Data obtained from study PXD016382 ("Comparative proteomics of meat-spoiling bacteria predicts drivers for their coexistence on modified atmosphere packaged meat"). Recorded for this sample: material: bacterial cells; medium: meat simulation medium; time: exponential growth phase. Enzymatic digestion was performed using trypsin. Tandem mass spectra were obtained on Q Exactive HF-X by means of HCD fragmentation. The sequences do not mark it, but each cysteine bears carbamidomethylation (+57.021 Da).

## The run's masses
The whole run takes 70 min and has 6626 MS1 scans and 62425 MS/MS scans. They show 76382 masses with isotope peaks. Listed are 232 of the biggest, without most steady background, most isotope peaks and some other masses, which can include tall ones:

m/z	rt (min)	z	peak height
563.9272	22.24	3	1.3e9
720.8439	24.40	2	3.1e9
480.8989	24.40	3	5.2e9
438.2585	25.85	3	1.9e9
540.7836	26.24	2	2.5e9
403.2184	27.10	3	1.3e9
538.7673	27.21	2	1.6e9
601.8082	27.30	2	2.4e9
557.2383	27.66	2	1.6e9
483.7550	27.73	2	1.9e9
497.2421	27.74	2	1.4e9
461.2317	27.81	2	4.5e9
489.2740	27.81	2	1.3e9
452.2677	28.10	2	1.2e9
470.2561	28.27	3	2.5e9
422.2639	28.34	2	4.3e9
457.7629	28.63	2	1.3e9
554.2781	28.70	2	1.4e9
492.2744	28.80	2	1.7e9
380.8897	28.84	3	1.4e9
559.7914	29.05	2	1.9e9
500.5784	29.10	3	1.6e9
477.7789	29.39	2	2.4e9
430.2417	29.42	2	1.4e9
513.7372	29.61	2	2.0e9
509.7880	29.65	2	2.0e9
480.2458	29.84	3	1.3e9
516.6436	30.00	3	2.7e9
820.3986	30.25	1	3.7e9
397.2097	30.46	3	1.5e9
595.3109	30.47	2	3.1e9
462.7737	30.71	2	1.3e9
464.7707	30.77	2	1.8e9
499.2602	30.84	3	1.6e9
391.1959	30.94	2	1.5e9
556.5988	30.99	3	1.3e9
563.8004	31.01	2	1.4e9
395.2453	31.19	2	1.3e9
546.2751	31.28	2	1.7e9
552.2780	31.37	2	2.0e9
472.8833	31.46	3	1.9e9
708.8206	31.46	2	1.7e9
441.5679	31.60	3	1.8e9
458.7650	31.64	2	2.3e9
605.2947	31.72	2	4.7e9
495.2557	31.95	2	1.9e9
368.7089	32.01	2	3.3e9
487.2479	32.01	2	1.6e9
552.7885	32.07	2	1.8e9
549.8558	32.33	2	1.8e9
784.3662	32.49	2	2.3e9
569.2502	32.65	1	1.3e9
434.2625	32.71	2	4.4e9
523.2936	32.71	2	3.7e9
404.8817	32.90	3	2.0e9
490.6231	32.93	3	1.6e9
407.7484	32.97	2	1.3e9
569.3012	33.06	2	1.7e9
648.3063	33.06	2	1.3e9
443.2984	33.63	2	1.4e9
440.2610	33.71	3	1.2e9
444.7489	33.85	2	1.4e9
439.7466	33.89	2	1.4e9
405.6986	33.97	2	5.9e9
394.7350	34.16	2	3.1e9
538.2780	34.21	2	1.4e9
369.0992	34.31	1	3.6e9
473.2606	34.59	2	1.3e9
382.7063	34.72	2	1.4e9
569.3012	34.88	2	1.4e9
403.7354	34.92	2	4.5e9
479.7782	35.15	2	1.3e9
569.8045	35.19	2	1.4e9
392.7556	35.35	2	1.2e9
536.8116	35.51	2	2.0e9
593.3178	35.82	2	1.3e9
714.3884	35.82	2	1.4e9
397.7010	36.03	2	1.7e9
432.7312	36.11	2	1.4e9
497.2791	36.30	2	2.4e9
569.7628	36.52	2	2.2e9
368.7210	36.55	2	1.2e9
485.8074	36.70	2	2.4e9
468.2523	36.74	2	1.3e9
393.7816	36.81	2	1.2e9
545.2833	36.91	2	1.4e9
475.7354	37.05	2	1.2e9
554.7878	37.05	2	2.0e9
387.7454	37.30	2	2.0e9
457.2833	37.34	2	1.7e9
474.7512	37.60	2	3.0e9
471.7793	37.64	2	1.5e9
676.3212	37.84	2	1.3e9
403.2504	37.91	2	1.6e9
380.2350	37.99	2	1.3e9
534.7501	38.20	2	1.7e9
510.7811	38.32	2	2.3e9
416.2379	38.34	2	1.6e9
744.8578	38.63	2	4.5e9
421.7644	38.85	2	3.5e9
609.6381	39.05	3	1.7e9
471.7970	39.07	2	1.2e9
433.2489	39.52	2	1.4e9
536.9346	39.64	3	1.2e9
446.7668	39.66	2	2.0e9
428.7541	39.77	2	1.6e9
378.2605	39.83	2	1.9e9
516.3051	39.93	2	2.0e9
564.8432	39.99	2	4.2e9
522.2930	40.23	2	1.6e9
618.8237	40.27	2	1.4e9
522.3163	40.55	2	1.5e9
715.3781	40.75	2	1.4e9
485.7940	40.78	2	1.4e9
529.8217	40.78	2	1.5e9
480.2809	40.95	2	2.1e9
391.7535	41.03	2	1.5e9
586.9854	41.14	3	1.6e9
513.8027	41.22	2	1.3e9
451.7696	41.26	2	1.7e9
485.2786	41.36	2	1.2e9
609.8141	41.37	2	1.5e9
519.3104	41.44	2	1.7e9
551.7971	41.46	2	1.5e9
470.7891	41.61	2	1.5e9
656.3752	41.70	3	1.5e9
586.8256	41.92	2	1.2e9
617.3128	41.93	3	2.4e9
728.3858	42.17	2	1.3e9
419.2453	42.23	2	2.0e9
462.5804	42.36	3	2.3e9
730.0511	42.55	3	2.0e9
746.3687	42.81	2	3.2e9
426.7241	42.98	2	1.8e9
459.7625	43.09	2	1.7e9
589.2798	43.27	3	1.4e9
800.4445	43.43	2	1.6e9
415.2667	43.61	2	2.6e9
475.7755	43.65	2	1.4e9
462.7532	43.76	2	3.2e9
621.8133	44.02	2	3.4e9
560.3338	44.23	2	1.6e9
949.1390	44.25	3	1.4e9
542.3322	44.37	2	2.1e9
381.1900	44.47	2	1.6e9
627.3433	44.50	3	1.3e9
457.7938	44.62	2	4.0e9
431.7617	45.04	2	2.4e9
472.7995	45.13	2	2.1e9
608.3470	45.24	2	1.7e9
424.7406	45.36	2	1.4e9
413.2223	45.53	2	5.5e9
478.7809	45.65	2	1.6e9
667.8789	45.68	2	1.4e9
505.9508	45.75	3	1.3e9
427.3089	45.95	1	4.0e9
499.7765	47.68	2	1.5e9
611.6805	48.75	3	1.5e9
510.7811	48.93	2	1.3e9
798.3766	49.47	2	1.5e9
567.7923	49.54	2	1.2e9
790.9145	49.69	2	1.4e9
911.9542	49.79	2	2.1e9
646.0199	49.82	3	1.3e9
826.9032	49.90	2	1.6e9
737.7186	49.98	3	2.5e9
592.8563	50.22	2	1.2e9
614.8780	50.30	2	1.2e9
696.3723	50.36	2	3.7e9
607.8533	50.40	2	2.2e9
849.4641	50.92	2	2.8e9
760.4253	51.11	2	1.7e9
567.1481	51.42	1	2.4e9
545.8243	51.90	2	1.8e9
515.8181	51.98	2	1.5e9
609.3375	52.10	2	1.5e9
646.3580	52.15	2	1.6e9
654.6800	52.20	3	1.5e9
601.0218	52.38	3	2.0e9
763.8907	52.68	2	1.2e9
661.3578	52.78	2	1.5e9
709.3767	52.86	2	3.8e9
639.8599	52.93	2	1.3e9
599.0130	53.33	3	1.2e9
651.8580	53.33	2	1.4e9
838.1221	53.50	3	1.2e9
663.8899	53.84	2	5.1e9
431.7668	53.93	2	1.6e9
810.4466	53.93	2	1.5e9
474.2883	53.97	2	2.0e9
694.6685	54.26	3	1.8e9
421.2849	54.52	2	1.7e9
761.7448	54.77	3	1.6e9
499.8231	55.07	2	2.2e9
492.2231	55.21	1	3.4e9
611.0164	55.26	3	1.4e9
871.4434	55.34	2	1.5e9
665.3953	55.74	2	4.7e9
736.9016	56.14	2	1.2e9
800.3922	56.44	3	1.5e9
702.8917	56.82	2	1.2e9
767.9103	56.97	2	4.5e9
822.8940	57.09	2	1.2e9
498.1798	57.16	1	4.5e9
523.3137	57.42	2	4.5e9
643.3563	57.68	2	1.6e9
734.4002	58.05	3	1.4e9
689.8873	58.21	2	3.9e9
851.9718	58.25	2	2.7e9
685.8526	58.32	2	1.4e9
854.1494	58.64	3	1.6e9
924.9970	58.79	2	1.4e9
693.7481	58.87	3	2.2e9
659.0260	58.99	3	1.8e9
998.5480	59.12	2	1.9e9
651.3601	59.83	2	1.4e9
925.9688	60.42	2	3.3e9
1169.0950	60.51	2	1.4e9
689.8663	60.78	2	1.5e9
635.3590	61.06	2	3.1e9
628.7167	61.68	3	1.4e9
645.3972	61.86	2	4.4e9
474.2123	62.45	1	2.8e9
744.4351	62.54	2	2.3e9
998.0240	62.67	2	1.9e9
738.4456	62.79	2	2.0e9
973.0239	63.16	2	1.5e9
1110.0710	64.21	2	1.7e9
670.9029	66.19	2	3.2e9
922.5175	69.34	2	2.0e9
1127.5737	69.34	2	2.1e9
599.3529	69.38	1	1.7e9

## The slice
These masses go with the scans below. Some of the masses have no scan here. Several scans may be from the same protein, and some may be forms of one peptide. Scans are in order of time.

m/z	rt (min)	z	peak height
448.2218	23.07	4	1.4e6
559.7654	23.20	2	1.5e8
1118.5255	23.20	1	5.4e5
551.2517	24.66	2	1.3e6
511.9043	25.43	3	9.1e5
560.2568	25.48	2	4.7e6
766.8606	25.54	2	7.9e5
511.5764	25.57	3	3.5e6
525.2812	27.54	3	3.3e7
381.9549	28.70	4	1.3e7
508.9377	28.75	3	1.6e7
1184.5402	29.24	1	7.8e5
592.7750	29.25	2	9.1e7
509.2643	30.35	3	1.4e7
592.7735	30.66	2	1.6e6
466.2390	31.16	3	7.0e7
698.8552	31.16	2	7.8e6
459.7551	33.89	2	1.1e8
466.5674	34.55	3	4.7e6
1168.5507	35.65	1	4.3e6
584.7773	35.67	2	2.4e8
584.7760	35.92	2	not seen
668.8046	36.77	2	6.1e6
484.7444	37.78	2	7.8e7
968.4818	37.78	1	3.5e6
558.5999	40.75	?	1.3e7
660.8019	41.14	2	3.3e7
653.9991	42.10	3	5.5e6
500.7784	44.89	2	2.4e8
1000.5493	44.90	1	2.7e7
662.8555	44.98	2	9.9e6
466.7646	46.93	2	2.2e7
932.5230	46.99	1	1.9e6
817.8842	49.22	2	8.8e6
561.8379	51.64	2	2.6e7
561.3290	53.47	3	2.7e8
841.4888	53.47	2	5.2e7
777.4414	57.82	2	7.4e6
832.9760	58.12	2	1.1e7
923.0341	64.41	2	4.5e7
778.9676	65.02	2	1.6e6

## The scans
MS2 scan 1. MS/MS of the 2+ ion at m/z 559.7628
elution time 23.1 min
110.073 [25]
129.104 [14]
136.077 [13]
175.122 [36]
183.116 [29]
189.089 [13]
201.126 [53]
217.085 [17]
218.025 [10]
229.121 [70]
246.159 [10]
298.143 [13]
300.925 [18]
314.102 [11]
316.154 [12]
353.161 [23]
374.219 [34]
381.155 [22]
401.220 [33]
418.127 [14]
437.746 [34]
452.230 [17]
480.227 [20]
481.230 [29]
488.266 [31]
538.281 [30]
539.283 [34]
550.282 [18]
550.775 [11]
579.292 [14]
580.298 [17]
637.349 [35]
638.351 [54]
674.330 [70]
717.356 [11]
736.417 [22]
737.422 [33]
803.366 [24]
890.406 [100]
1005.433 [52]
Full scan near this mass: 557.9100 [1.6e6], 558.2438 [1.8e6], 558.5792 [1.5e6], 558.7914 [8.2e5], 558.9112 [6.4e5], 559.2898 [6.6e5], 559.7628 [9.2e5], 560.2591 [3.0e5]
Assigned peaks:
175.122	y1 +R
246.159	y2 +A
374.219	y4 +GA
488.266	y5 +N
674.330	y7 +DA
803.366	y8 +E
890.406	y9 +S
1005.433	y10 +D
229.121	b2 +LD
316.154	b3 +S
298.143	b3-H2O
201.126	a2
189.089	internal SE-CO
217.085	internal SE
Ranked matches:
* LDSEDANGAAR	0.99
From: PepSY domain-containing protein (RAK27_13090, A0AAW9JVG5)

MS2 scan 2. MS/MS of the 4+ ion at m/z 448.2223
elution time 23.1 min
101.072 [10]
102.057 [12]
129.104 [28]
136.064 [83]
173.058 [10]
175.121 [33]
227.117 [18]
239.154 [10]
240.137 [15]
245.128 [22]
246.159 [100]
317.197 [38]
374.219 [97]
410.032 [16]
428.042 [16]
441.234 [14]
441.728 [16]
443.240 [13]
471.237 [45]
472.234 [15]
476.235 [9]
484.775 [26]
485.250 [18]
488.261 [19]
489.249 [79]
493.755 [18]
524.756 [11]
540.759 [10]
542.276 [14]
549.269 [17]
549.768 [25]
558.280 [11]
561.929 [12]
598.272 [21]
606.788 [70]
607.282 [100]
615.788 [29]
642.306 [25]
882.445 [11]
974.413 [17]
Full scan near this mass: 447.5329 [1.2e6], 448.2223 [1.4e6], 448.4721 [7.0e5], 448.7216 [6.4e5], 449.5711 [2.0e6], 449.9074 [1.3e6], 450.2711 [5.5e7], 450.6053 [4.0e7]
Relative to scan 1, this peptide measures about 671.35 Da heavier. The peaks in common include scan 1's y1, y2 and y4.
Assigned peaks:
175.121	y1 +R
246.159	y2 +A
317.197	y3 +A
374.219	y4 +G
489.249	y5 +N(deam)
245.128	y5^2
493.755	b8^2
558.280	b9^2 +E
615.788	b10^2 +D
239.154	b2-H2O
240.137	b2-NH3
882.445	b7-NH3
441.234	b7-H2O^2
441.728	b7-NH3^2
549.269	b9-H2O^2
549.768	b9-NH3^2
606.788	b10-H2O^2
607.282	b10-NH3^2
642.306	b11-H2O^2
101.072	a1
173.058	internal N(deam)G
102.057	immonium E
Ranked matches:
* QKEERLDSEDAN(deam)GAAR	0.60
* QKEERLDSEDANGAAR isolated at M+1	0.30
From: PepSY domain-containing protein (RAK27_13090, A0AAW9JVG5)

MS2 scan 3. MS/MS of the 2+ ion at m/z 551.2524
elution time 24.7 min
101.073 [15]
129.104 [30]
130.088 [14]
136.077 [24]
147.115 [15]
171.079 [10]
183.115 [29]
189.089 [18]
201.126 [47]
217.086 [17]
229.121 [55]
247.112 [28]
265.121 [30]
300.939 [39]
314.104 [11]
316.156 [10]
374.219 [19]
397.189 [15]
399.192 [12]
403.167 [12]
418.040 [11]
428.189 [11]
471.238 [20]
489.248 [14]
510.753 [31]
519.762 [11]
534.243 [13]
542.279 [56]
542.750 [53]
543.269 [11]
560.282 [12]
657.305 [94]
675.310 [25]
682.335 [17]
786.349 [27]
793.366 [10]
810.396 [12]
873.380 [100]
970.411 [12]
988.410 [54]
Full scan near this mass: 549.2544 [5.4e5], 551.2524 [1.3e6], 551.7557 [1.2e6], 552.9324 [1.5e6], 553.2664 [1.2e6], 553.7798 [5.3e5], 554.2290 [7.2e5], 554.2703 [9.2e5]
Relative to scan 1, the neutral mass is about 17.02 Da lighter. Shared peaks include that scan's b2, b3 and y4. Moved by the same mass: scan 1's y5 to 471.238, y7 to 657.305, y8 to 786.349, y9 to 873.380, y10 to 988.410.
Assigned peaks:
374.219	y4
471.238	y5 +N(-nh3)
542.279	y6 +A
657.305	y7 +D
786.349	y8 +E
873.380	y9 +S
988.410	y10 +D
229.121	b2 +LD
316.156	b3 +S
428.189	y9-H2O^2
970.411	y10-H2O
201.126	a2
189.089	internal SE-CO
217.086	internal SE
Ranked matches:
* LDSEDAN(-nh3)GAAR	0.75
* something else	0.25
From: PepSY domain-containing protein (RAK27_13090, A0AAW9JVG5), if the peptide is right

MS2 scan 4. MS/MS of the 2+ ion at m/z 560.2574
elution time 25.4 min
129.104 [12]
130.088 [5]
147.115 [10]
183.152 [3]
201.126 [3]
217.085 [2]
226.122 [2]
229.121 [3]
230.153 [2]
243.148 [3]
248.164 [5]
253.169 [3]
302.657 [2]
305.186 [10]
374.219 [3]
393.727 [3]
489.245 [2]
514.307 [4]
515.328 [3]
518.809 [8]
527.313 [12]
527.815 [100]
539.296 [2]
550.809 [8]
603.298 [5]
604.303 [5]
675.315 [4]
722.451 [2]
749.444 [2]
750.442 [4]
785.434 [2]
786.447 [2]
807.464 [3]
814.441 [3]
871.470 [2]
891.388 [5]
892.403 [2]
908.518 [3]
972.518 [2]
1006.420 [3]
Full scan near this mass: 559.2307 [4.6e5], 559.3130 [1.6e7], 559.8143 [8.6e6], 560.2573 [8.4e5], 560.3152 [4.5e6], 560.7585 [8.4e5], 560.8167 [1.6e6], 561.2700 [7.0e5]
Against scan 1, this peptide measures about 0.99 Da heavier. The peaks in common include that scan's b2 and y4. Moved by the same mass: that scan's y5 to 489.245, y7 to 675.315, y9 to 891.388, y10 to 1006.420.
Assigned peaks:
374.219	y4
489.245	y5 +N(deam)
675.315	y7 +DA
891.388	y9 +SE
1006.420	y10 +D
229.121	b2 +LD
201.126	a2
Ranked matches:
* LDSEDAN(deam)GAAR	0.80
* something else	0.20
From: PepSY domain-containing protein (RAK27_13090, A0AAW9JVG5), if the peptide is right

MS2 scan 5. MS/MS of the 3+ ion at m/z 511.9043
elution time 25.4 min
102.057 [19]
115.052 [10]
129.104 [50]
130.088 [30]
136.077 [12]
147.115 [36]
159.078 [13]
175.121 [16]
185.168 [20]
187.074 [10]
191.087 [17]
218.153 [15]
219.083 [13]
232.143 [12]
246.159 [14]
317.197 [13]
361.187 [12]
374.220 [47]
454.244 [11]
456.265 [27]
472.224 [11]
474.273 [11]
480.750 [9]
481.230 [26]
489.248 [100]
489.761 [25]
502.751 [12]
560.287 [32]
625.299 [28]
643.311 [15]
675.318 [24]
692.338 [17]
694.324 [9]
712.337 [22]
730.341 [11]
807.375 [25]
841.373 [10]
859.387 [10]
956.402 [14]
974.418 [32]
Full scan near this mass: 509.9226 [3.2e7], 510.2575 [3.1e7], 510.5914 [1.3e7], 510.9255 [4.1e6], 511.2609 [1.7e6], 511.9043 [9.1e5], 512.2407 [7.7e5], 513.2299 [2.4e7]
Compared with scan 1, the neutral mass is about 415.18 Da heavier. The peaks in common include scan 1's y1, y2 and y4.
Assigned peaks:
175.121	y1 +R
246.159	y2 +A
317.197	y3 +A
374.220	y4 +G
489.248	y5 +N(deam)
560.287	y6 +A
675.318	y7 +D
643.311	b5
730.341	b6 +S
859.387	b7 +E
974.418	b8 +D
472.224	y5-NH3
625.299	b5-H2O
712.337	b6-H2O
841.373	b7-H2O
956.402	b8-H2O
102.057	a1
159.078	internal DA-CO
187.074	internal DA
Ranked matches:
* EERLDSEDAN(deam)GAAR	0.99
From: PepSY domain-containing protein (RAK27_13090, A0AAW9JVG5)

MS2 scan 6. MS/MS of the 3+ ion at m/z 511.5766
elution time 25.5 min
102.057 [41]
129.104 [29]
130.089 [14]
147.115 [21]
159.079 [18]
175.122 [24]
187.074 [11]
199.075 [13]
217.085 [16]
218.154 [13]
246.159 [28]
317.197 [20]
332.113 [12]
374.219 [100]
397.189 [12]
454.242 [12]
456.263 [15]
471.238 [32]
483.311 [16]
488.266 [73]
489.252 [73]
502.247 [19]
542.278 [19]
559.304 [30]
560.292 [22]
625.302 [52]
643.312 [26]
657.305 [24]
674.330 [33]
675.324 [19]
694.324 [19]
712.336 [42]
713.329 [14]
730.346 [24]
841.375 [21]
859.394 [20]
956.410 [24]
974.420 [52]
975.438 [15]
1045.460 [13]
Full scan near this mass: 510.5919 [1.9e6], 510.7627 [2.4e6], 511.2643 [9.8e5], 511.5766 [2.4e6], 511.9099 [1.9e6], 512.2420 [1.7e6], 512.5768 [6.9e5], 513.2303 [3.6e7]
Against scan 5, this peptide measures about 0.98 Da lighter. Recurring here: scan 5's b5, b6, b7, b8, y1, y2, y3 and y4. Moved by the same mass: that scan's y5 to 488.266, y6 to 559.304, y7 to 674.330.
Assigned peaks:
175.122	y1 +R
246.159	y2 +A
317.197	y3 +A
374.219	y4 +G
488.266	y5 +N
559.304	y6 +A
674.330	y7 +D
643.312	b5
730.346	b6 +S
859.394	b7 +E
974.420	b8 +D
1045.460	b9 +A
471.238	y5-NH3
542.278	y6-NH3
657.305	y7-NH3
397.189	b3-H2O
625.302	b5-H2O
712.336	b6-H2O
713.329	b6-NH3
841.375	b7-H2O
956.410	b8-H2O
102.057	a1
159.079	internal DA-CO
187.074	internal DA
199.075	internal SE-H2O
217.085	internal SE
332.113	internal DSE
Ranked matches:
* EERLDSEDANGAAR	0.99
From: PepSY domain-containing protein (RAK27_13090, A0AAW9JVG5)

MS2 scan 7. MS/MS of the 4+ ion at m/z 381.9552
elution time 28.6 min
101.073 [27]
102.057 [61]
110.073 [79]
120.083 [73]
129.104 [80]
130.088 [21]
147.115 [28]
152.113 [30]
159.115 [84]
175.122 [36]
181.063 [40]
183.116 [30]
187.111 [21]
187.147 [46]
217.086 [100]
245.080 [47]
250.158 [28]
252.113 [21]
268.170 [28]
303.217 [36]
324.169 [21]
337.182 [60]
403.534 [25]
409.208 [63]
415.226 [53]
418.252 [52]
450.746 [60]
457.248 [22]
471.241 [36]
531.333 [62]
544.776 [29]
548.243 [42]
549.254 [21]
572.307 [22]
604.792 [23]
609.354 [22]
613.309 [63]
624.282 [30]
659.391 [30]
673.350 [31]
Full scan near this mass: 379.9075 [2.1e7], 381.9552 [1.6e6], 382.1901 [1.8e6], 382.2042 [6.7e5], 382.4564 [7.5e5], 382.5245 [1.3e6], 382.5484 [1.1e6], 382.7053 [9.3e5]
Assigned peaks:
147.115	y1 +K
303.217	y2 +R
152.113	y2^2
418.252	y3 +D
531.333	y4 +L
659.391	y5 +Q
544.776	y9^2
613.309	y10^2 +H
409.208	y10^3
471.241	y12^3 +SV
129.104	y1-H2O
130.088	y1-NH3
604.792	y10-NH3^2
183.116	b2-H2O
324.169	internal SVH
101.073	immonium Q
102.057	immonium E
110.073	immonium H
Ranked matches:
* LSVHNGEEQLDRK	0.99
From: HPr kinase/phosphorylase (hprK, A0AAW9JVU7)

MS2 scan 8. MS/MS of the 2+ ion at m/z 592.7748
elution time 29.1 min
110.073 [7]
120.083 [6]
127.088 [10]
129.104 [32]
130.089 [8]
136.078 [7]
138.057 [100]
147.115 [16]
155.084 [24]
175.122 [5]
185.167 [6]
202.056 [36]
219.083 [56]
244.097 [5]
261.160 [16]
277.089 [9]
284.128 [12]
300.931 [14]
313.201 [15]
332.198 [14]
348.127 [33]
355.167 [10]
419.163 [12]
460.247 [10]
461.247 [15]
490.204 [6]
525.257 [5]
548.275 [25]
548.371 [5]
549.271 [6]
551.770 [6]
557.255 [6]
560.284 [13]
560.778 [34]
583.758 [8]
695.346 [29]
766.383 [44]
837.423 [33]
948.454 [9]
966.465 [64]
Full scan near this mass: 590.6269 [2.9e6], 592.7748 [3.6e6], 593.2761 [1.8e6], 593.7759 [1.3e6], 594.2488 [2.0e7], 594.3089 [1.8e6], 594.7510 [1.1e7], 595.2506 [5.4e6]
Assigned peaks:
147.115	y1 +K
261.160	y2 +N
332.198	y3 +A
548.275	y5 +SE
695.346	y6 +F
766.383	y7 +A
837.423	y8 +A
966.465	y9 +E
557.255	y10^2 +M(ox)
219.083	b2 +AM(ox)
348.127	b3 +E
419.163	b4 +A
490.204	b5 +A
129.104	y1-H2O
130.089	y1-NH3
948.454	y9-H2O
525.257	y10-CH4SO^2
155.084	b2-CH4SO
284.128	b3-CH4SO
355.167	b4-CH4SO
560.778	precursor-CH4SO^2
277.089	internal M(ox)E
120.083	immonium F
Ranked matches:
* AM(ox)EAAFSEANK	0.99
From: PepSY domain-containing protein (RAK27_13090, A0AAW9JVG5)

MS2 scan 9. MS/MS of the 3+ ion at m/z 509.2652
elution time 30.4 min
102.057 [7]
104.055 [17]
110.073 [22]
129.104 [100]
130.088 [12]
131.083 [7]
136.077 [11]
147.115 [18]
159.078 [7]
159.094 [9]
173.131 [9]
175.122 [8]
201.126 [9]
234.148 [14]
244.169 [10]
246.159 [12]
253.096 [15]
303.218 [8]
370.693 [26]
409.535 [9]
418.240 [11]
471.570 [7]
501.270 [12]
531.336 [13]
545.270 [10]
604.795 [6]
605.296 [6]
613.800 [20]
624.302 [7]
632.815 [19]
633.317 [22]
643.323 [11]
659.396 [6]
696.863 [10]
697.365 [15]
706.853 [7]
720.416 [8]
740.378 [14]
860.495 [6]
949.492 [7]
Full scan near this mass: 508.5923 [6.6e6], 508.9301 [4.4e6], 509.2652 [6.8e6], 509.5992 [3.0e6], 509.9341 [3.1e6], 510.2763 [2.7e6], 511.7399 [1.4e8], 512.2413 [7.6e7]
Relative to scan 7, this peptide measures about 0.98 Da heavier. The peaks in common include scan 7's y1, y2, y4 and y5. Moved by the same mass, divided by the ion's charge: scan 7's y9^2 to 545.270, y10^2 to 613.800, y10^3 to 409.535, y12^3 to 471.570.
Assigned peaks:
147.115	y1 +K
303.218	y2 +R
531.336	y4 +LD
659.396	y5 +Q
545.270	y9^2
613.800	y10^2 +H
409.535	y10^3
706.853	y12^2 +SV
471.570	y12^3
201.126	b2 +LS
129.104	y1-H2O
130.088	y1-NH3
604.795	y10-H2O^2
173.131	a2
102.057	immonium E
110.073	immonium H
605.296	y10-H2O^2 13C
Ranked matches:
* LSVHN(deam)GEEQLDRK	0.95
From: HPr kinase/phosphorylase (hprK, A0AAW9JVU7)

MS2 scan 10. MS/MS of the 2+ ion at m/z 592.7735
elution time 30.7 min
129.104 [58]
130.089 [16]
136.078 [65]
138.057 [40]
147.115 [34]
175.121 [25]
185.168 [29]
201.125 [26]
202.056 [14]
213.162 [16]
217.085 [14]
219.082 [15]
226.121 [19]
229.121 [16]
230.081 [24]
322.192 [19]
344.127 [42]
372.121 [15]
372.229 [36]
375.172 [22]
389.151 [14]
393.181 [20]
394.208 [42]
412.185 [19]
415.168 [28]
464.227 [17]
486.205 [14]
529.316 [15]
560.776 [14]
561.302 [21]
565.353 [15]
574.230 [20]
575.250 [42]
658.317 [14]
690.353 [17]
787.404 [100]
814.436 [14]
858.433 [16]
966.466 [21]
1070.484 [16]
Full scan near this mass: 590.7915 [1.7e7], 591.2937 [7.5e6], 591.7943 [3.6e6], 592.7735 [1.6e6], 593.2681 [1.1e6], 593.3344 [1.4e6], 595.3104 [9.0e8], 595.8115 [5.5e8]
Same precursor as scan 8, but 2 min later. Recurring here: scan 8's b2, y1 and y9.
Assigned peaks:
147.115	y1 +K
966.466	y9
219.082	b2 +AM(ox)
130.089	y1-NH3
375.172	y7-NH3^2
Ranked matches:
* AM(ox)EAAFSEANK	0.60
* something else	0.40
From: PepSY domain-containing protein (RAK27_13090, A0AAW9JVG5), if the peptide is right

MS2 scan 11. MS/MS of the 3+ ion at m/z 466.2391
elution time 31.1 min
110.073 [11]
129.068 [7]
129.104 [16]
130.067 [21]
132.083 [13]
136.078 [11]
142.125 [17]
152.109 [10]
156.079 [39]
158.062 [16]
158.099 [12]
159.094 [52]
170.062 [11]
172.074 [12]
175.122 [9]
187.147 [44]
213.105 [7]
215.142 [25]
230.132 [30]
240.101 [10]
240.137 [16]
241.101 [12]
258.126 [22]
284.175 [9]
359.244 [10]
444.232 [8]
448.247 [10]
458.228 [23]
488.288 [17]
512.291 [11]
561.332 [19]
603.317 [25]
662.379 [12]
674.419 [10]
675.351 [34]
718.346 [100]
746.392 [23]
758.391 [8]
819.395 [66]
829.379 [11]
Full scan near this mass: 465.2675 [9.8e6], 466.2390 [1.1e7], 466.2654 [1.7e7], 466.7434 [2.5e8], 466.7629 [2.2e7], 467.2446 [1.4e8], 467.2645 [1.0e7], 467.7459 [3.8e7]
Assigned peaks:
175.122	y1 +R
829.379	y7-NH3
110.073	immonium H
Ranked matches:
* LSVHNGEEQLDR	0.60
* something else	0.40
From: HPr kinase/phosphorylase (hprK, A0AAW9JVU7), if the peptide is right

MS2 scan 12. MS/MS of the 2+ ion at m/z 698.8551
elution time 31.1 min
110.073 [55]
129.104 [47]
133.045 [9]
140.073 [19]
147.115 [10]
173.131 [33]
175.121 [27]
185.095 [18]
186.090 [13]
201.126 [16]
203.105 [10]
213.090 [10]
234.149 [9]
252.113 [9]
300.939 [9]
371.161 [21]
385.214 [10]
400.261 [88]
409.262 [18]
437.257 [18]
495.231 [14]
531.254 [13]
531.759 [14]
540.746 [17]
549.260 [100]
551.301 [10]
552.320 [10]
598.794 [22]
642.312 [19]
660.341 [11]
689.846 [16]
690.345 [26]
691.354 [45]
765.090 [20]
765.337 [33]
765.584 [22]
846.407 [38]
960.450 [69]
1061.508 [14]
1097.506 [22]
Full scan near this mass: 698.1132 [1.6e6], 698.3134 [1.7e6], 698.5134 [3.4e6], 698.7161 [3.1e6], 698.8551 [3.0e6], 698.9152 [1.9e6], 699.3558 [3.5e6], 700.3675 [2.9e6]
Relative to scan 9, this peptide measures about 129.08 Da lighter. The peaks in common include scan 9's b2. Moved by the same mass, divided by the ion's charge: that scan's y10^2 to 549.260 (y9^2 here), y12^2 to 642.312 (y11^2 here).
Assigned peaks:
175.121	y1 +R
660.341	y5
846.407	y7 +GE
960.450	y8 +N
1097.506	y9 +H
549.260	y9^2
598.794	y10^2 +V
642.312	y11^2 +S
201.126	b2 +LS
437.257	b4 +VH
551.301	b5 +N
540.746	y9-NH3^2
173.131	a2
409.262	a4
689.846	precursor-H2O^2
690.345	precursor-NH3^2
252.113	internal HN
110.073	immonium H
Ranked matches:
* LSVHNGEEQLDR	0.99
From: HPr kinase/phosphorylase (hprK, A0AAW9JVU7)

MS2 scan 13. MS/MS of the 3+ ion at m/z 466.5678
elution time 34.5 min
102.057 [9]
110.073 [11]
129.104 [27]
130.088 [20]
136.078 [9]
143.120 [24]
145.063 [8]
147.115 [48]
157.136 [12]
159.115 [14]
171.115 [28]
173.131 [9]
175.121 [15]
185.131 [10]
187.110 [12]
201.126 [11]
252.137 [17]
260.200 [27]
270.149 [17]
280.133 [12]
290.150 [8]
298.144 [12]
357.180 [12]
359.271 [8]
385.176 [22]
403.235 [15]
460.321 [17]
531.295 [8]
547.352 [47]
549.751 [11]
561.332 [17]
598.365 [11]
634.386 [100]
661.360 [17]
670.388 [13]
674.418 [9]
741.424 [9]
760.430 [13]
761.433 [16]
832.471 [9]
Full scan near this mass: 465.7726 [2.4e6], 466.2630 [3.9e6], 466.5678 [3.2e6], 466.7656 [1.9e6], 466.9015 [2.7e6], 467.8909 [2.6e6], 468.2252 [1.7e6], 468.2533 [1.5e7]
Against scan 12, the neutral mass is about 0.99 Da heavier. Recurring here: scan 12's b2 and y1. Moved by the same mass, divided by the ion's charge: that scan's y9^2 to 549.751.
Assigned peaks:
175.121	y1 +R
290.150	y2 +D
403.235	y3 +L
531.295	y4 +Q
549.751	y9^2
201.126	b2 +LS
173.131	a2
102.057	immonium E
110.073	immonium H
Ranked matches:
* LSVHN(deam)GEEQLDR	0.85
* something else	0.15
From: HPr kinase/phosphorylase (hprK, A0AAW9JVU7)

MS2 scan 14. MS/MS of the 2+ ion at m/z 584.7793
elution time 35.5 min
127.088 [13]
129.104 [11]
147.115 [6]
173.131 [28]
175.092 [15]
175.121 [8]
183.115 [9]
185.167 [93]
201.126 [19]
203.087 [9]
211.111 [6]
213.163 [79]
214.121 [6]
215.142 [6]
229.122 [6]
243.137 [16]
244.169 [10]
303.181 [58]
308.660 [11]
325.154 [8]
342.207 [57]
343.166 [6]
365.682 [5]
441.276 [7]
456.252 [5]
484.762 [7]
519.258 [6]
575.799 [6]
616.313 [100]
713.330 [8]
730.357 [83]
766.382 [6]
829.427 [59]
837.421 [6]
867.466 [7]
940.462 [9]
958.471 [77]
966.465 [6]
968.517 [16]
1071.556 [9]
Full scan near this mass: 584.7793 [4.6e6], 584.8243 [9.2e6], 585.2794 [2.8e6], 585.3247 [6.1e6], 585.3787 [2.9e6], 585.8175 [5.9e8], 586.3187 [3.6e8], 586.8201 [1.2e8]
Against scan 8, the neutral mass is about 15.99 Da lighter. Recurring here: that scan's y1, y7, y8 and y9. Shifted by that mass: that scan's b2 to 203.087.
Assigned peaks:
147.115	y1 +K
766.382	y7
837.421	y8 +A
966.465	y9 +E
203.087	b2 +AM
129.104	y1-H2O
175.092	a2
Ranked matches:
* AMEAAFSEANK	0.90
From: PepSY domain-containing protein (RAK27_13090, A0AAW9JVG5)

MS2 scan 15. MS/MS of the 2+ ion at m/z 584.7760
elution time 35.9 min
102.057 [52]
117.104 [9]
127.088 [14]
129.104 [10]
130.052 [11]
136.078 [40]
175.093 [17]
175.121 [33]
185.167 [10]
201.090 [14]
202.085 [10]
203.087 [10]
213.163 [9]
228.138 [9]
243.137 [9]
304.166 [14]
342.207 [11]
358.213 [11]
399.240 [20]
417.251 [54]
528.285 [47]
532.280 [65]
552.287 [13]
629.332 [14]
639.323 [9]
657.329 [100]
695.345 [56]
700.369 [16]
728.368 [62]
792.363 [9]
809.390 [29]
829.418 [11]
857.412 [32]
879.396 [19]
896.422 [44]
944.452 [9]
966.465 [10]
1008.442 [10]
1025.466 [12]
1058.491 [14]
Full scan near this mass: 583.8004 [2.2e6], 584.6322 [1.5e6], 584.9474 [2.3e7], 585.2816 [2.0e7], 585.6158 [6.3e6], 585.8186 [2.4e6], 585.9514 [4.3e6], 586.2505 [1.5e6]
Relative to scan 8, the neutral mass is about 16.00 Da lighter. Shared peaks include scan 8's y6 and y9. Moved by the same mass: scan 8's b2 to 203.087.
Assigned peaks:
695.345	y6
966.465	y9 +EAA
203.087	b2 +AM
175.093	a2
Ranked matches:
* AMEAAFSEANK	0.50
* something else	0.50
From: PepSY domain-containing protein (RAK27_13090, A0AAW9JVG5), if the peptide is right

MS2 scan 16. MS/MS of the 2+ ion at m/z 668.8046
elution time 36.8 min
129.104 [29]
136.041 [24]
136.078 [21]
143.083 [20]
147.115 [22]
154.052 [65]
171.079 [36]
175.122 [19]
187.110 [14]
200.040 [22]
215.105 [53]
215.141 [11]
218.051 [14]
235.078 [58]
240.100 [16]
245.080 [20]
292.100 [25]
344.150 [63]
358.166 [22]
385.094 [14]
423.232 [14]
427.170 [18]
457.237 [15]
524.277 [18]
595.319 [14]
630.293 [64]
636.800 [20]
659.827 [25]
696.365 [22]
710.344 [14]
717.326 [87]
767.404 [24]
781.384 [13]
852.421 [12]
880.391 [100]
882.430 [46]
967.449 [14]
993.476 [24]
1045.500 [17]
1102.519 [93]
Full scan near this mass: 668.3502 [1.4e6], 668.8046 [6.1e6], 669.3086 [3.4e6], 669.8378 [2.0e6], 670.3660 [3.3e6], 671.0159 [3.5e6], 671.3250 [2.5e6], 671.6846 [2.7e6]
Assigned peaks:
147.115	y1 +K
423.232	y3 +FE
524.277	y4 +T
595.319	y5 +A
696.365	y6 +T
767.404	y7 +A
882.430	y8 +D
1045.500	y9 +Y
1102.519	y10 +G
235.078	b2 +SM(ox)
292.100	b3 +G
129.104	y1-H2O
171.079	b2-CH4SO
636.800	precursor-CH4SO^2
136.078	immonium Y
Ranked matches:
* SM(ox)GYDATATFEK	0.90
From: HPr kinase/phosphorylase (hprK, A0AAW9JVU7)
Likely interfering peptide: VDELYSPENDR [z=2] - y1 175.122, b2 215.105, b3 344.150, b4 457.237, y5 630.293, y6 717.326, y7 880.391, y8 993.476

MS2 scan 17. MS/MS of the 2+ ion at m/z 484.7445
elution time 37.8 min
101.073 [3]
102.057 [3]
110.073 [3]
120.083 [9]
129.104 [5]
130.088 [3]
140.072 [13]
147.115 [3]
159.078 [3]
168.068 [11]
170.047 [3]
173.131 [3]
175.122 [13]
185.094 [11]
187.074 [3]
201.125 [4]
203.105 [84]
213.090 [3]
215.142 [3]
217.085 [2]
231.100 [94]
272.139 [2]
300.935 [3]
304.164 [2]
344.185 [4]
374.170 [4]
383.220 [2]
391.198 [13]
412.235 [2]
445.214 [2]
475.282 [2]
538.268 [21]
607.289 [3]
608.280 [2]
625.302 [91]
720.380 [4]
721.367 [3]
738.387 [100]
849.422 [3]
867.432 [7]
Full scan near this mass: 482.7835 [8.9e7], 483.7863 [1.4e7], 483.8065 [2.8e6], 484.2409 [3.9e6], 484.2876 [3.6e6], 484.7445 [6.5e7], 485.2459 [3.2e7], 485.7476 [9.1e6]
Assigned peaks:
175.122	y1 +R
304.164	y2 +E
391.198	y3 +S
538.268	y4 +F
625.302	y5 +S
738.387	y6 +I
867.432	y7 +E
231.100	b2 +TE
344.185	b3 +I
374.170	y3-NH3
607.289	y5-H2O
608.280	y5-NH3
720.380	y6-H2O
721.367	y6-NH3
849.422	y7-H2O
213.090	b2-H2O
203.105	a2
173.131	internal IS-CO
201.125	internal IS
217.085	internal SE
102.057	immonium E
120.083	immonium F
Ranked matches:
* TEISFSER	0.99
From: HPr kinase/phosphorylase (hprK, A0AAW9JVU7)

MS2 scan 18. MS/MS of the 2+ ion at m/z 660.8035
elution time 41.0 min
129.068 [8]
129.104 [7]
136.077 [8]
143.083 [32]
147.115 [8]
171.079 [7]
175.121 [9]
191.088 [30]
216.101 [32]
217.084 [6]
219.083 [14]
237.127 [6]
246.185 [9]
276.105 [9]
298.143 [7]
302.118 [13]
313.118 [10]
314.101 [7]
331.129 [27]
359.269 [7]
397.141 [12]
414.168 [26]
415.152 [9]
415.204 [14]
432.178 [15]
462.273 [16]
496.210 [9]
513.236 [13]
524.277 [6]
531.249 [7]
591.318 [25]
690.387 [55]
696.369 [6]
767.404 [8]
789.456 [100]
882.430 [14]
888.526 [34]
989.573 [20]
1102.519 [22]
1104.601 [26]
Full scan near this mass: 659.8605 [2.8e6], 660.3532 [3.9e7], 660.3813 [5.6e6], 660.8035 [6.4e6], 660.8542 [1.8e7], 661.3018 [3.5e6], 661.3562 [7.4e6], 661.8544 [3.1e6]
Compared with scan 16, the neutral mass is about 16.00 Da lighter. Recurring here: that scan's y1, y4, y6, y7, y8 and y10. Shifted by that mass: that scan's b2 to 219.083, b3 to 276.105.
Assigned peaks:
147.115	y1 +K
524.277	y4 +TFE
696.369	y6 +TA
767.404	y7 +A
882.430	y8 +D
1102.519	y10 +GY
219.083	b2 +SM
276.105	b3 +G
129.104	y1-H2O
191.088	a2
136.077	immonium Y
Ranked matches:
* SMGYDATATFEK	0.99
From: HPr kinase/phosphorylase (hprK, A0AAW9JVU7)
Likely interfering peptide: TNDTVVVESISR [z=2] - y1 175.121, b2 216.101, b3 331.129, b4 432.178, y4 462.273, b5 531.249, y5 591.318, y6 690.387, y7 789.456, y8 888.526, y9 989.573, y10 1104.601

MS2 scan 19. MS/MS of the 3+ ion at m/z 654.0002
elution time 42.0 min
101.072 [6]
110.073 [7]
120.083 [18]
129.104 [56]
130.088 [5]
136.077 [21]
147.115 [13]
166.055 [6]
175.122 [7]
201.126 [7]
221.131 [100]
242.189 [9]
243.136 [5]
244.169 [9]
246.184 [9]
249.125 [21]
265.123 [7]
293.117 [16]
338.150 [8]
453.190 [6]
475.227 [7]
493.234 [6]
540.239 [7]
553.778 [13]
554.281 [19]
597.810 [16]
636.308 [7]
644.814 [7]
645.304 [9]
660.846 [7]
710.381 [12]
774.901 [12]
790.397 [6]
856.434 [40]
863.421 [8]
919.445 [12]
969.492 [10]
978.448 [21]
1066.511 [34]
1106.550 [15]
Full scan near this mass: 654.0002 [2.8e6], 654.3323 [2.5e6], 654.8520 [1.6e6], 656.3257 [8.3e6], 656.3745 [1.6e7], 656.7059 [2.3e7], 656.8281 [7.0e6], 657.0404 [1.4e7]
Assigned peaks:
147.115	y1 +K
246.184	y2 +V
863.421	y8
978.448	y9 +N(deam)
1106.550	y10 +K
553.778	y10^2
660.846	y12^2 +TI
710.381	y13^2 +V
774.901	y14^2 +E
856.434	y15^2 +Y
249.125	b2 +TF
129.104	y1-H2O
130.088	y1-NH3
221.131	a2
201.126	internal VT
242.189	internal IK
265.123	internal YE-CO
293.117	internal YE
493.234	internal YEVT
120.083	immonium F
136.077	immonium Y
Ranked matches:
* TFYEVTIKN(deam)GSNETEVK	0.98
From: PepSY domain-containing protein (RAK27_13090, A0AAW9JVG5)

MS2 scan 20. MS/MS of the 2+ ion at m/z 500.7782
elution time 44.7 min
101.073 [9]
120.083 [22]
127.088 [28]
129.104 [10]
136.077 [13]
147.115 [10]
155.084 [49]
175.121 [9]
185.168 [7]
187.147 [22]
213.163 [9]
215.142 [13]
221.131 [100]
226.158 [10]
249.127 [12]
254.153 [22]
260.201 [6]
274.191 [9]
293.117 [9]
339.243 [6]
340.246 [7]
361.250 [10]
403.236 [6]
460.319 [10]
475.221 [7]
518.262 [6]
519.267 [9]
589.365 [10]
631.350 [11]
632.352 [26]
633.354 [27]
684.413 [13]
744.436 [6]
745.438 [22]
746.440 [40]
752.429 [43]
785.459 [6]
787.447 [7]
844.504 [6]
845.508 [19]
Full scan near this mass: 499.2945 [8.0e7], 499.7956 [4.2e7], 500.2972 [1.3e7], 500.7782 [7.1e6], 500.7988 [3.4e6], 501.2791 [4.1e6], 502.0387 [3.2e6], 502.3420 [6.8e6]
Assigned peaks:
147.115	y1 +K
260.201	y2 +I
361.250	y3 +T
460.319	y4 +V
589.365	y5 +E
752.429	y6 +Y
249.127	b2 +TF
129.104	y1-H2O
221.131	a2
120.083	immonium F
136.077	immonium Y
Ranked matches:
* TFYEVTIK	0.99
From: PepSY domain-containing protein (RAK27_13090, A0AAW9JVG5)

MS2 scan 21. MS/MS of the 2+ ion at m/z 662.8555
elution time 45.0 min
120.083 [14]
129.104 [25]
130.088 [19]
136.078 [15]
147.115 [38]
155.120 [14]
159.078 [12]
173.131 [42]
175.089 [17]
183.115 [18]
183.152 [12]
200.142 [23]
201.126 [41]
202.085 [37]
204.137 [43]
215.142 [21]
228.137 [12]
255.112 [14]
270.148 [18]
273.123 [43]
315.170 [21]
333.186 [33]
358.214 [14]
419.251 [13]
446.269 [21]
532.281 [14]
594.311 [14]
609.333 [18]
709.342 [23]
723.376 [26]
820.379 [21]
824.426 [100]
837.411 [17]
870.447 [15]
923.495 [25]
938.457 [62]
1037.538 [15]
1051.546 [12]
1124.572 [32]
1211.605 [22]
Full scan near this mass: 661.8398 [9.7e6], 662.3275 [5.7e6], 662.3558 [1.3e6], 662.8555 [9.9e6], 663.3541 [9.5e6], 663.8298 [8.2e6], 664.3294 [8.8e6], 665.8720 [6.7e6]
Assigned peaks:
147.115	y1 +K
204.137	y2 +G
446.269	y4 +LE
609.333	y5 +Y
723.376	y6 +N
824.426	y7 +T
923.495	y8 +V
1037.538	y9 +N
1124.572	y10 +S
1211.605	y11 +S
201.126	b2 +LS
129.104	y1-H2O
130.088	y1-NH3
315.170	y3-H2O
183.115	b2-H2O
270.148	b3-H2O
173.131	a2
202.085	internal SN
136.078	immonium Y
Ranked matches:
* LSSNVTNYLEGK	0.90
From: HPr kinase/phosphorylase (hprK, A0AAW9JVU7)

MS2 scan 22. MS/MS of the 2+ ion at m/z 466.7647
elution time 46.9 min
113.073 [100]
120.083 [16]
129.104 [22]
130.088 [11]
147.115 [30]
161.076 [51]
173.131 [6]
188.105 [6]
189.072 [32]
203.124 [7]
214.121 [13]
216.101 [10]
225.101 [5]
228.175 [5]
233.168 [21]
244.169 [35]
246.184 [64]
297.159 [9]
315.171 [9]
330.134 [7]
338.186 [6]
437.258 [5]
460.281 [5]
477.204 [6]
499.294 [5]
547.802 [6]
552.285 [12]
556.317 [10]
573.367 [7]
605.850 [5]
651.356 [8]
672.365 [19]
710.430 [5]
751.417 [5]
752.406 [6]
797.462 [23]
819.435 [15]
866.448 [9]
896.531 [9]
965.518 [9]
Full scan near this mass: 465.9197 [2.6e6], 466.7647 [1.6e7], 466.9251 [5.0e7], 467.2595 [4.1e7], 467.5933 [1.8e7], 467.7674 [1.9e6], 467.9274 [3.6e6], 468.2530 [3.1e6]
Assigned peaks:
147.115	y1 +K
244.169	y2 +P
672.365	y6
819.435	y7 +F
130.088	y1-NH3
233.168	a2
120.083	immonium F
Ranked matches:
* IFDVDVPK	0.99
From: HPr kinase/phosphorylase (hprK, A0AAW9JVU7)

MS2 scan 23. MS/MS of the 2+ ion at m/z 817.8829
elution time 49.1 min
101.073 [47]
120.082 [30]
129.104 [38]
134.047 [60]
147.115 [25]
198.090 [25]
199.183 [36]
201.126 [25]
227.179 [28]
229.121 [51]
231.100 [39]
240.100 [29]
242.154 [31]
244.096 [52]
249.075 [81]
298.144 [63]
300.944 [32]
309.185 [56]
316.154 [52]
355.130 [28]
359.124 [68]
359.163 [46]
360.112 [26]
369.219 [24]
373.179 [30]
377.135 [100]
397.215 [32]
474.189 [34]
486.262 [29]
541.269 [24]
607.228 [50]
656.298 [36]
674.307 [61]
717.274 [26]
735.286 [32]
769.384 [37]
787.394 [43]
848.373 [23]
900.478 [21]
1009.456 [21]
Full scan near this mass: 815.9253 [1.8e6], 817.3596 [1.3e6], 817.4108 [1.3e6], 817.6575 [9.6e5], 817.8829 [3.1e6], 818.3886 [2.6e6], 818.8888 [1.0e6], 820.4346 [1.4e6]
Assigned peaks:
134.047	y1 +D
249.075	y2 +D
377.135	y3 +Q
607.228	y5 +TE
735.286	y6 +Q
848.373	y7 +L
229.121	b2 +ID
316.154	b3 +S
674.307	b7
787.394	b8 +I
900.478	b9 +L
359.124	y3-H2O
360.112	y3-NH3
717.274	y6-H2O
298.144	b3-H2O
397.215	b4-H2O
541.269	b6-H2O
656.298	b7-H2O
769.384	b8-H2O
201.126	a2
199.183	internal IL-CO
227.179	internal IL
231.100	internal TE
242.154	internal LQ
244.096	internal QD
359.163	internal QTE
373.179	internal SGDI
474.189	internal TEQD
101.073	immonium Q
Ranked matches:
* IDSVSGDILQTEQDD	0.99
From: PepSY domain-containing protein (RAK27_13090, A0AAW9JVG5)

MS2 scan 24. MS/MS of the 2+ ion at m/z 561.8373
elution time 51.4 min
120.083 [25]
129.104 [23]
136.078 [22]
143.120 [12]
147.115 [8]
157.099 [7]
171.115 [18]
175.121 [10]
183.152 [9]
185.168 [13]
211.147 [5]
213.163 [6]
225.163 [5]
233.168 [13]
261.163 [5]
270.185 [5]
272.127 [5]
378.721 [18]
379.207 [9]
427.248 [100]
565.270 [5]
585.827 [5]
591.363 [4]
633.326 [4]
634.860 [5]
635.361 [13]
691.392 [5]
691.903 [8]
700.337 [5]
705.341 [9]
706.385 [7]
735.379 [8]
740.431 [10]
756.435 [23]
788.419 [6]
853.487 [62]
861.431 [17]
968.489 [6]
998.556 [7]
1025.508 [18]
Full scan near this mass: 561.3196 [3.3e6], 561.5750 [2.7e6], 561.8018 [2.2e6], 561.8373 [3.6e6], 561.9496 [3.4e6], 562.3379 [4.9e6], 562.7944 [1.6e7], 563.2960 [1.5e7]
Assigned peaks:
175.121	y1 +R
756.435	y6
378.721	y6^2
853.487	y7 +P
427.248	y7^2
171.115	b2 +GL
270.185	b3 +V
143.120	a2
185.168	internal LV-CO
213.163	internal LV
Ranked matches:
* GLVPPEELIR	0.90
From: HPr kinase/phosphorylase (hprK, A0AAW9JVU7)

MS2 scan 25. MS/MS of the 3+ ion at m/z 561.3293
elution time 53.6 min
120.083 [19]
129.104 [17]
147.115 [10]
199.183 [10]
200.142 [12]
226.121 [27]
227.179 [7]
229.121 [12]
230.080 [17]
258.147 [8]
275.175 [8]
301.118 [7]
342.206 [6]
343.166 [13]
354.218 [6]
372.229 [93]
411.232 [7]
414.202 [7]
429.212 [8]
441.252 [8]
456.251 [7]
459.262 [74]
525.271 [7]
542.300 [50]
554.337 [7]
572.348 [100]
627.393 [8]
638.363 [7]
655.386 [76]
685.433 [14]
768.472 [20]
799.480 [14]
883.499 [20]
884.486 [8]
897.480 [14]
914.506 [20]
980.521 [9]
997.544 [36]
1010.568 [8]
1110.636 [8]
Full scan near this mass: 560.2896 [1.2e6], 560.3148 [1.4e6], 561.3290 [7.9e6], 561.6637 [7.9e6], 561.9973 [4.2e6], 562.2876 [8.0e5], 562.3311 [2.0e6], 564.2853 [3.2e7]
Assigned peaks:
147.115	y1 +K
275.175	y2 +Q
372.229	y3 +P
459.262	y4 +S
572.348	y5 +I
685.433	y6 +I
799.480	y7 +N
914.506	y8 +D
429.212	b4
542.300	b5 +L
655.386	b6 +L
768.472	b7 +L
883.499	b8 +D
997.544	b9 +N
1110.636	b10 +I
129.104	y1-H2O
258.147	y2-NH3
354.218	y3-H2O
441.252	y4-H2O
554.337	y5-H2O
897.480	y8-NH3
1010.568	y9-NH3
226.121	b2-NH3
525.271	b5-NH3
638.363	b6-NH3
980.521	b9-NH3
627.393	a6
199.183	internal LL-CO
227.179	internal LL
229.121	internal LD
230.080	internal ND
301.118	internal NDA
342.206	internal LLD
343.166	internal LDN
414.202	internal NDAL
456.251	internal LLDN
Ranked matches:
* KNDALLLDNIISPQK	0.99
From: PepSY domain-containing protein (RAK27_13090, A0AAW9JVG5)

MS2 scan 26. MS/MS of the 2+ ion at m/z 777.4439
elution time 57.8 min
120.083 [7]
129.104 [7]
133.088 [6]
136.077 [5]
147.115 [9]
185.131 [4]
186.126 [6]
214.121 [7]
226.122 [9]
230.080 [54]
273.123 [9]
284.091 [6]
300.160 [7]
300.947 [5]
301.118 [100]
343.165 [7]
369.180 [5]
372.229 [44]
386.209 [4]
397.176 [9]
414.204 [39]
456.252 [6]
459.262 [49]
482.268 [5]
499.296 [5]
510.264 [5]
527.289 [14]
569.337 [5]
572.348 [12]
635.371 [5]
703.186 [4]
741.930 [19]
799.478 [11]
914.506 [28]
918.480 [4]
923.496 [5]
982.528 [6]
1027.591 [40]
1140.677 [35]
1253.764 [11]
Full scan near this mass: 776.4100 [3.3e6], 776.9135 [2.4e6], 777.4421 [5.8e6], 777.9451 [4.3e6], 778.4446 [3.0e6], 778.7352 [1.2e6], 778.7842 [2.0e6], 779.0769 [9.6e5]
Relative to scan 25, the neutral mass is about 128.09 Da lighter. Recurring here: that scan's y1, y3, y4, y5, y7 and y8. Shifted by that mass: scan 25's b4 to 301.118 (b3 here), b5 to 414.204 (b4 here), b6 to 527.289 (b5 here), b10 to 982.528 (b9 here).
Assigned peaks:
147.115	y1 +K
372.229	y3 +PQ
459.262	y4 +S
572.348	y5 +I
799.478	y7 +NI
914.506	y8 +D
1027.591	y9 +L
1140.677	y10 +L
1253.764	y11 +L
230.080	b2 +ND
301.118	b3 +A
414.204	b4 +L
527.289	b5 +L
982.528	b9
129.104	y1-H2O
284.091	b3-NH3
397.176	b4-NH3
510.264	b5-NH3
273.123	a3
386.209	a4
499.296	a5
185.131	internal AL
226.122	internal PQ
300.160	internal DAL
343.165	internal LDN
456.252	internal LLDN
Ranked matches:
* NDALLLDNIISPQK	0.99
From: PepSY domain-containing protein (RAK27_13090, A0AAW9JVG5)

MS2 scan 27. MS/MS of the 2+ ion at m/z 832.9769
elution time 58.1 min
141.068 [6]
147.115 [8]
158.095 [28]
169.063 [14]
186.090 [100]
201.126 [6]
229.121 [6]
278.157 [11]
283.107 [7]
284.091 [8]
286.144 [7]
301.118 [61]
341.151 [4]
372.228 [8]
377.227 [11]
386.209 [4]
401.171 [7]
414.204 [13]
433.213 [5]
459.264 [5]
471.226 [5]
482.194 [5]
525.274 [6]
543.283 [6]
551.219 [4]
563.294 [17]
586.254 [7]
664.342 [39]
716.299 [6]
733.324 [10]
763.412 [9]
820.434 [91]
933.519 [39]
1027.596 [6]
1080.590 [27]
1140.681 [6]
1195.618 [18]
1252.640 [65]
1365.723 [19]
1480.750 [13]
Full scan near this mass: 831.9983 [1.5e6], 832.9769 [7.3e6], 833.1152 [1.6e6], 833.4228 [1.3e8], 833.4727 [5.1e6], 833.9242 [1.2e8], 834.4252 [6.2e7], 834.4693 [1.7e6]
Assigned peaks:
147.115	y1 +K
372.228	y3 +PQ
459.264	y4 +S
1027.596	y9
1140.681	y10 +L
341.151	b3 +KN(-nh3)D
525.274	b5 +AL
Ranked matches:
* KN(-nh3)DALLLDNIISPQK	0.35
* something else	0.65
From: PepSY domain-containing protein (RAK27_13090, A0AAW9JVG5), if the peptide is right

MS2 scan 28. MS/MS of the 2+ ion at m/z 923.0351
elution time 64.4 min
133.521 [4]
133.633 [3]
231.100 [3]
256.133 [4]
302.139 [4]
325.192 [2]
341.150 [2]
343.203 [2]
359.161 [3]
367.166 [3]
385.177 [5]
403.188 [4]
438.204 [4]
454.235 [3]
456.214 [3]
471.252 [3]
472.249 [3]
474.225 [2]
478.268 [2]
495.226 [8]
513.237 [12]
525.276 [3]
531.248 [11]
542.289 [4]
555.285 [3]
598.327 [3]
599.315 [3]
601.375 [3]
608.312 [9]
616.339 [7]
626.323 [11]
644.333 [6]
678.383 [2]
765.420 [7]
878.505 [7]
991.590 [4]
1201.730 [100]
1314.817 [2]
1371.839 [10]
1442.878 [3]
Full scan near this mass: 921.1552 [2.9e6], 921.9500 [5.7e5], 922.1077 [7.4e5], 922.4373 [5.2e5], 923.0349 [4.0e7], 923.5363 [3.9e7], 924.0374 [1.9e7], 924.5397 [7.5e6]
Assigned peaks:
478.268	y4
678.383	y6 +SL
765.420	y7 +S
878.505	y8 +L
991.590	y9 +L
1201.730	y11 +PL
601.375	y11^2
1314.817	y12 +I
1371.839	y13 +G
1442.878	y14 +A
403.188	b4
474.225	b5 +A
531.248	b6 +G
644.333	b7 +I
256.133	b3-H2O
385.177	b4-H2O
456.214	b5-H2O
513.237	b6-H2O
626.323	b7-H2O
616.339	a7
231.100	internal TE
302.139	internal TEA
359.161	internal TEAG
Ranked matches:
* ATTEAGIPLLLSSLTTTR	0.99
From: HPr kinase/phosphorylase (hprK, A0AAW9JVU7)

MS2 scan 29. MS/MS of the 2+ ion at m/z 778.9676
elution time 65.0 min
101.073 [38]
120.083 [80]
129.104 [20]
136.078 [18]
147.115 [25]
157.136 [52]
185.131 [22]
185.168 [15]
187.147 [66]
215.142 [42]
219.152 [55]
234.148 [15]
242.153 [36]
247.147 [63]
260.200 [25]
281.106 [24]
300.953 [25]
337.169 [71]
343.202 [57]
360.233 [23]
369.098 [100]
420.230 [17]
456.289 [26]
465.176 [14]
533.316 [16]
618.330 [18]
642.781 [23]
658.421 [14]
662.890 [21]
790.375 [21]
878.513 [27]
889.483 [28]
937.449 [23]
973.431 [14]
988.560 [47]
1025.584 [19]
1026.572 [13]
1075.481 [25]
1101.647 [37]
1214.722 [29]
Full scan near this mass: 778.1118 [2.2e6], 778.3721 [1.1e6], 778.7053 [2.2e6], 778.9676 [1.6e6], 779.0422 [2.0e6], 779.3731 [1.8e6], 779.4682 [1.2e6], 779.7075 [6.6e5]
Assigned peaks:
147.115	y1 +K
234.148	y2 +S
420.230	y3 +W
533.316	y4 +L
889.483	y7 +NLE
988.560	y8 +V
1101.647	y9 +I
1214.722	y10 +L
215.142	b2 +TI
343.202	b3 +Q
456.289	b4 +L
129.104	y1-H2O
662.890	y11-H2O^2
187.147	a2
101.073	immonium Q
Ranked matches:
* TIQLIVNLELWSK	0.99
From: HPr kinase/phosphorylase (hprK, A0AAW9JVU7)

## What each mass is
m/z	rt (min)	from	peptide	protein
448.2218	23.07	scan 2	QKEERLDSEDAN(deam)GAAR (uncertain)	PepSY domain-containing protein (A0AAW9JVG5)
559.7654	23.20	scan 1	LDSEDANGAAR	PepSY domain-containing protein (A0AAW9JVG5)
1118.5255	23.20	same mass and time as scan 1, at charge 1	LDSEDANGAAR	PepSY domain-containing protein (A0AAW9JVG5)
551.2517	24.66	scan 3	LDSEDAN(-nh3)GAAR (uncertain)	PepSY domain-containing protein (A0AAW9JVG5), if the peptide is right
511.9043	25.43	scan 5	EERLDSEDAN(deam)GAAR	PepSY domain-containing protein (A0AAW9JVG5)
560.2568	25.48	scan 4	LDSEDAN(deam)GAAR (uncertain)	PepSY domain-containing protein (A0AAW9JVG5), if the peptide is right
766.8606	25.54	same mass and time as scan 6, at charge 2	EERLDSEDANGAAR	PepSY domain-containing protein (A0AAW9JVG5)
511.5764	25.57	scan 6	EERLDSEDANGAAR	PepSY domain-containing protein (A0AAW9JVG5)
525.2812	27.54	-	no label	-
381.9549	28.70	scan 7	LSVHNGEEQLDRK	hprK
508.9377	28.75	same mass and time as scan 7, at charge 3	LSVHNGEEQLDRK	hprK
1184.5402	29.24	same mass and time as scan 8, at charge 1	AM(ox)EAAFSEANK	PepSY domain-containing protein (A0AAW9JVG5)
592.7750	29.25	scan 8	AM(ox)EAAFSEANK	PepSY domain-containing protein (A0AAW9JVG5)
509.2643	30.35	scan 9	LSVHN(deam)GEEQLDRK	hprK
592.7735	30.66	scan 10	AM(ox)EAAFSEANK (uncertain)	PepSY domain-containing protein (A0AAW9JVG5), if the peptide is right
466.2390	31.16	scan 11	LSVHNGEEQLDR (uncertain)	hprK, if the peptide is right
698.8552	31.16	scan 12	LSVHNGEEQLDR	hprK
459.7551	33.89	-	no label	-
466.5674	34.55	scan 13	LSVHN(deam)GEEQLDR	hprK
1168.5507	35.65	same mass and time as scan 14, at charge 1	AMEAAFSEANK	PepSY domain-containing protein (A0AAW9JVG5)
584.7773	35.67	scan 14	AMEAAFSEANK	PepSY domain-containing protein (A0AAW9JVG5)
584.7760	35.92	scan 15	AMEAAFSEANK (uncertain)	PepSY domain-containing protein (A0AAW9JVG5), if the peptide is right
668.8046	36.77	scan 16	SM(ox)GYDATATFEK	hprK
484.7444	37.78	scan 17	TEISFSER	hprK
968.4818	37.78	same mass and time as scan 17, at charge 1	TEISFSER	hprK
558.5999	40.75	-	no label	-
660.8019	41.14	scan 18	SMGYDATATFEK	hprK
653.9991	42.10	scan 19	TFYEVTIKN(deam)GSNETEVK	PepSY domain-containing protein (A0AAW9JVG5)
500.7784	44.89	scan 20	TFYEVTIK	PepSY domain-containing protein (A0AAW9JVG5)
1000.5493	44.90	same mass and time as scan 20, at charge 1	TFYEVTIK	PepSY domain-containing protein (A0AAW9JVG5)
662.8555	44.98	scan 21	LSSNVTNYLEGK	hprK
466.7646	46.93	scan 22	IFDVDVPK	hprK
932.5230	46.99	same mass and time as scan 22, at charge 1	IFDVDVPK	hprK
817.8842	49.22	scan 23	IDSVSGDILQTEQDD	PepSY domain-containing protein (A0AAW9JVG5)
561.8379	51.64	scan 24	GLVPPEELIR	hprK
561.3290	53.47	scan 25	KNDALLLDNIISPQK	PepSY domain-containing protein (A0AAW9JVG5)
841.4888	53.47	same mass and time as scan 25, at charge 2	KNDALLLDNIISPQK	PepSY domain-containing protein (A0AAW9JVG5)
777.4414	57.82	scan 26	NDALLLDNIISPQK	PepSY domain-containing protein (A0AAW9JVG5)
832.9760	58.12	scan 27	KN(-nh3)DALLLDNIISPQK (only a guess)	PepSY domain-containing protein (A0AAW9JVG5), if the peptide is right
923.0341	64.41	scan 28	ATTEAGIPLLLSSLTTTR	hprK
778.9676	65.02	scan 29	TIQLIVNLELWSK	hprK

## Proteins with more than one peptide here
- Scans 1, 2, 5, 6, 8, 14, 19, 20, 23, 25 and 26: 9 peptides of PepSY domain-containing protein (RAK27_13090, A0AAW9JVG5). These scans cover residues 124-165 and 181-212 of its 212 residues. Scans 3, 4, 10, 15 and 27 may belong here too.
- Scans 7, 9, 12, 13, 16, 17, 18, 21, 22, 24, 28 and 29: 9 peptides of HPr kinase/phosphorylase (hprK, A0AAW9JVU7). These scans cover residues 16-28, 59-66, 92-131, 226-238, 254-261 and 287-298 of its 312 residues. Scan 11 may belong here too.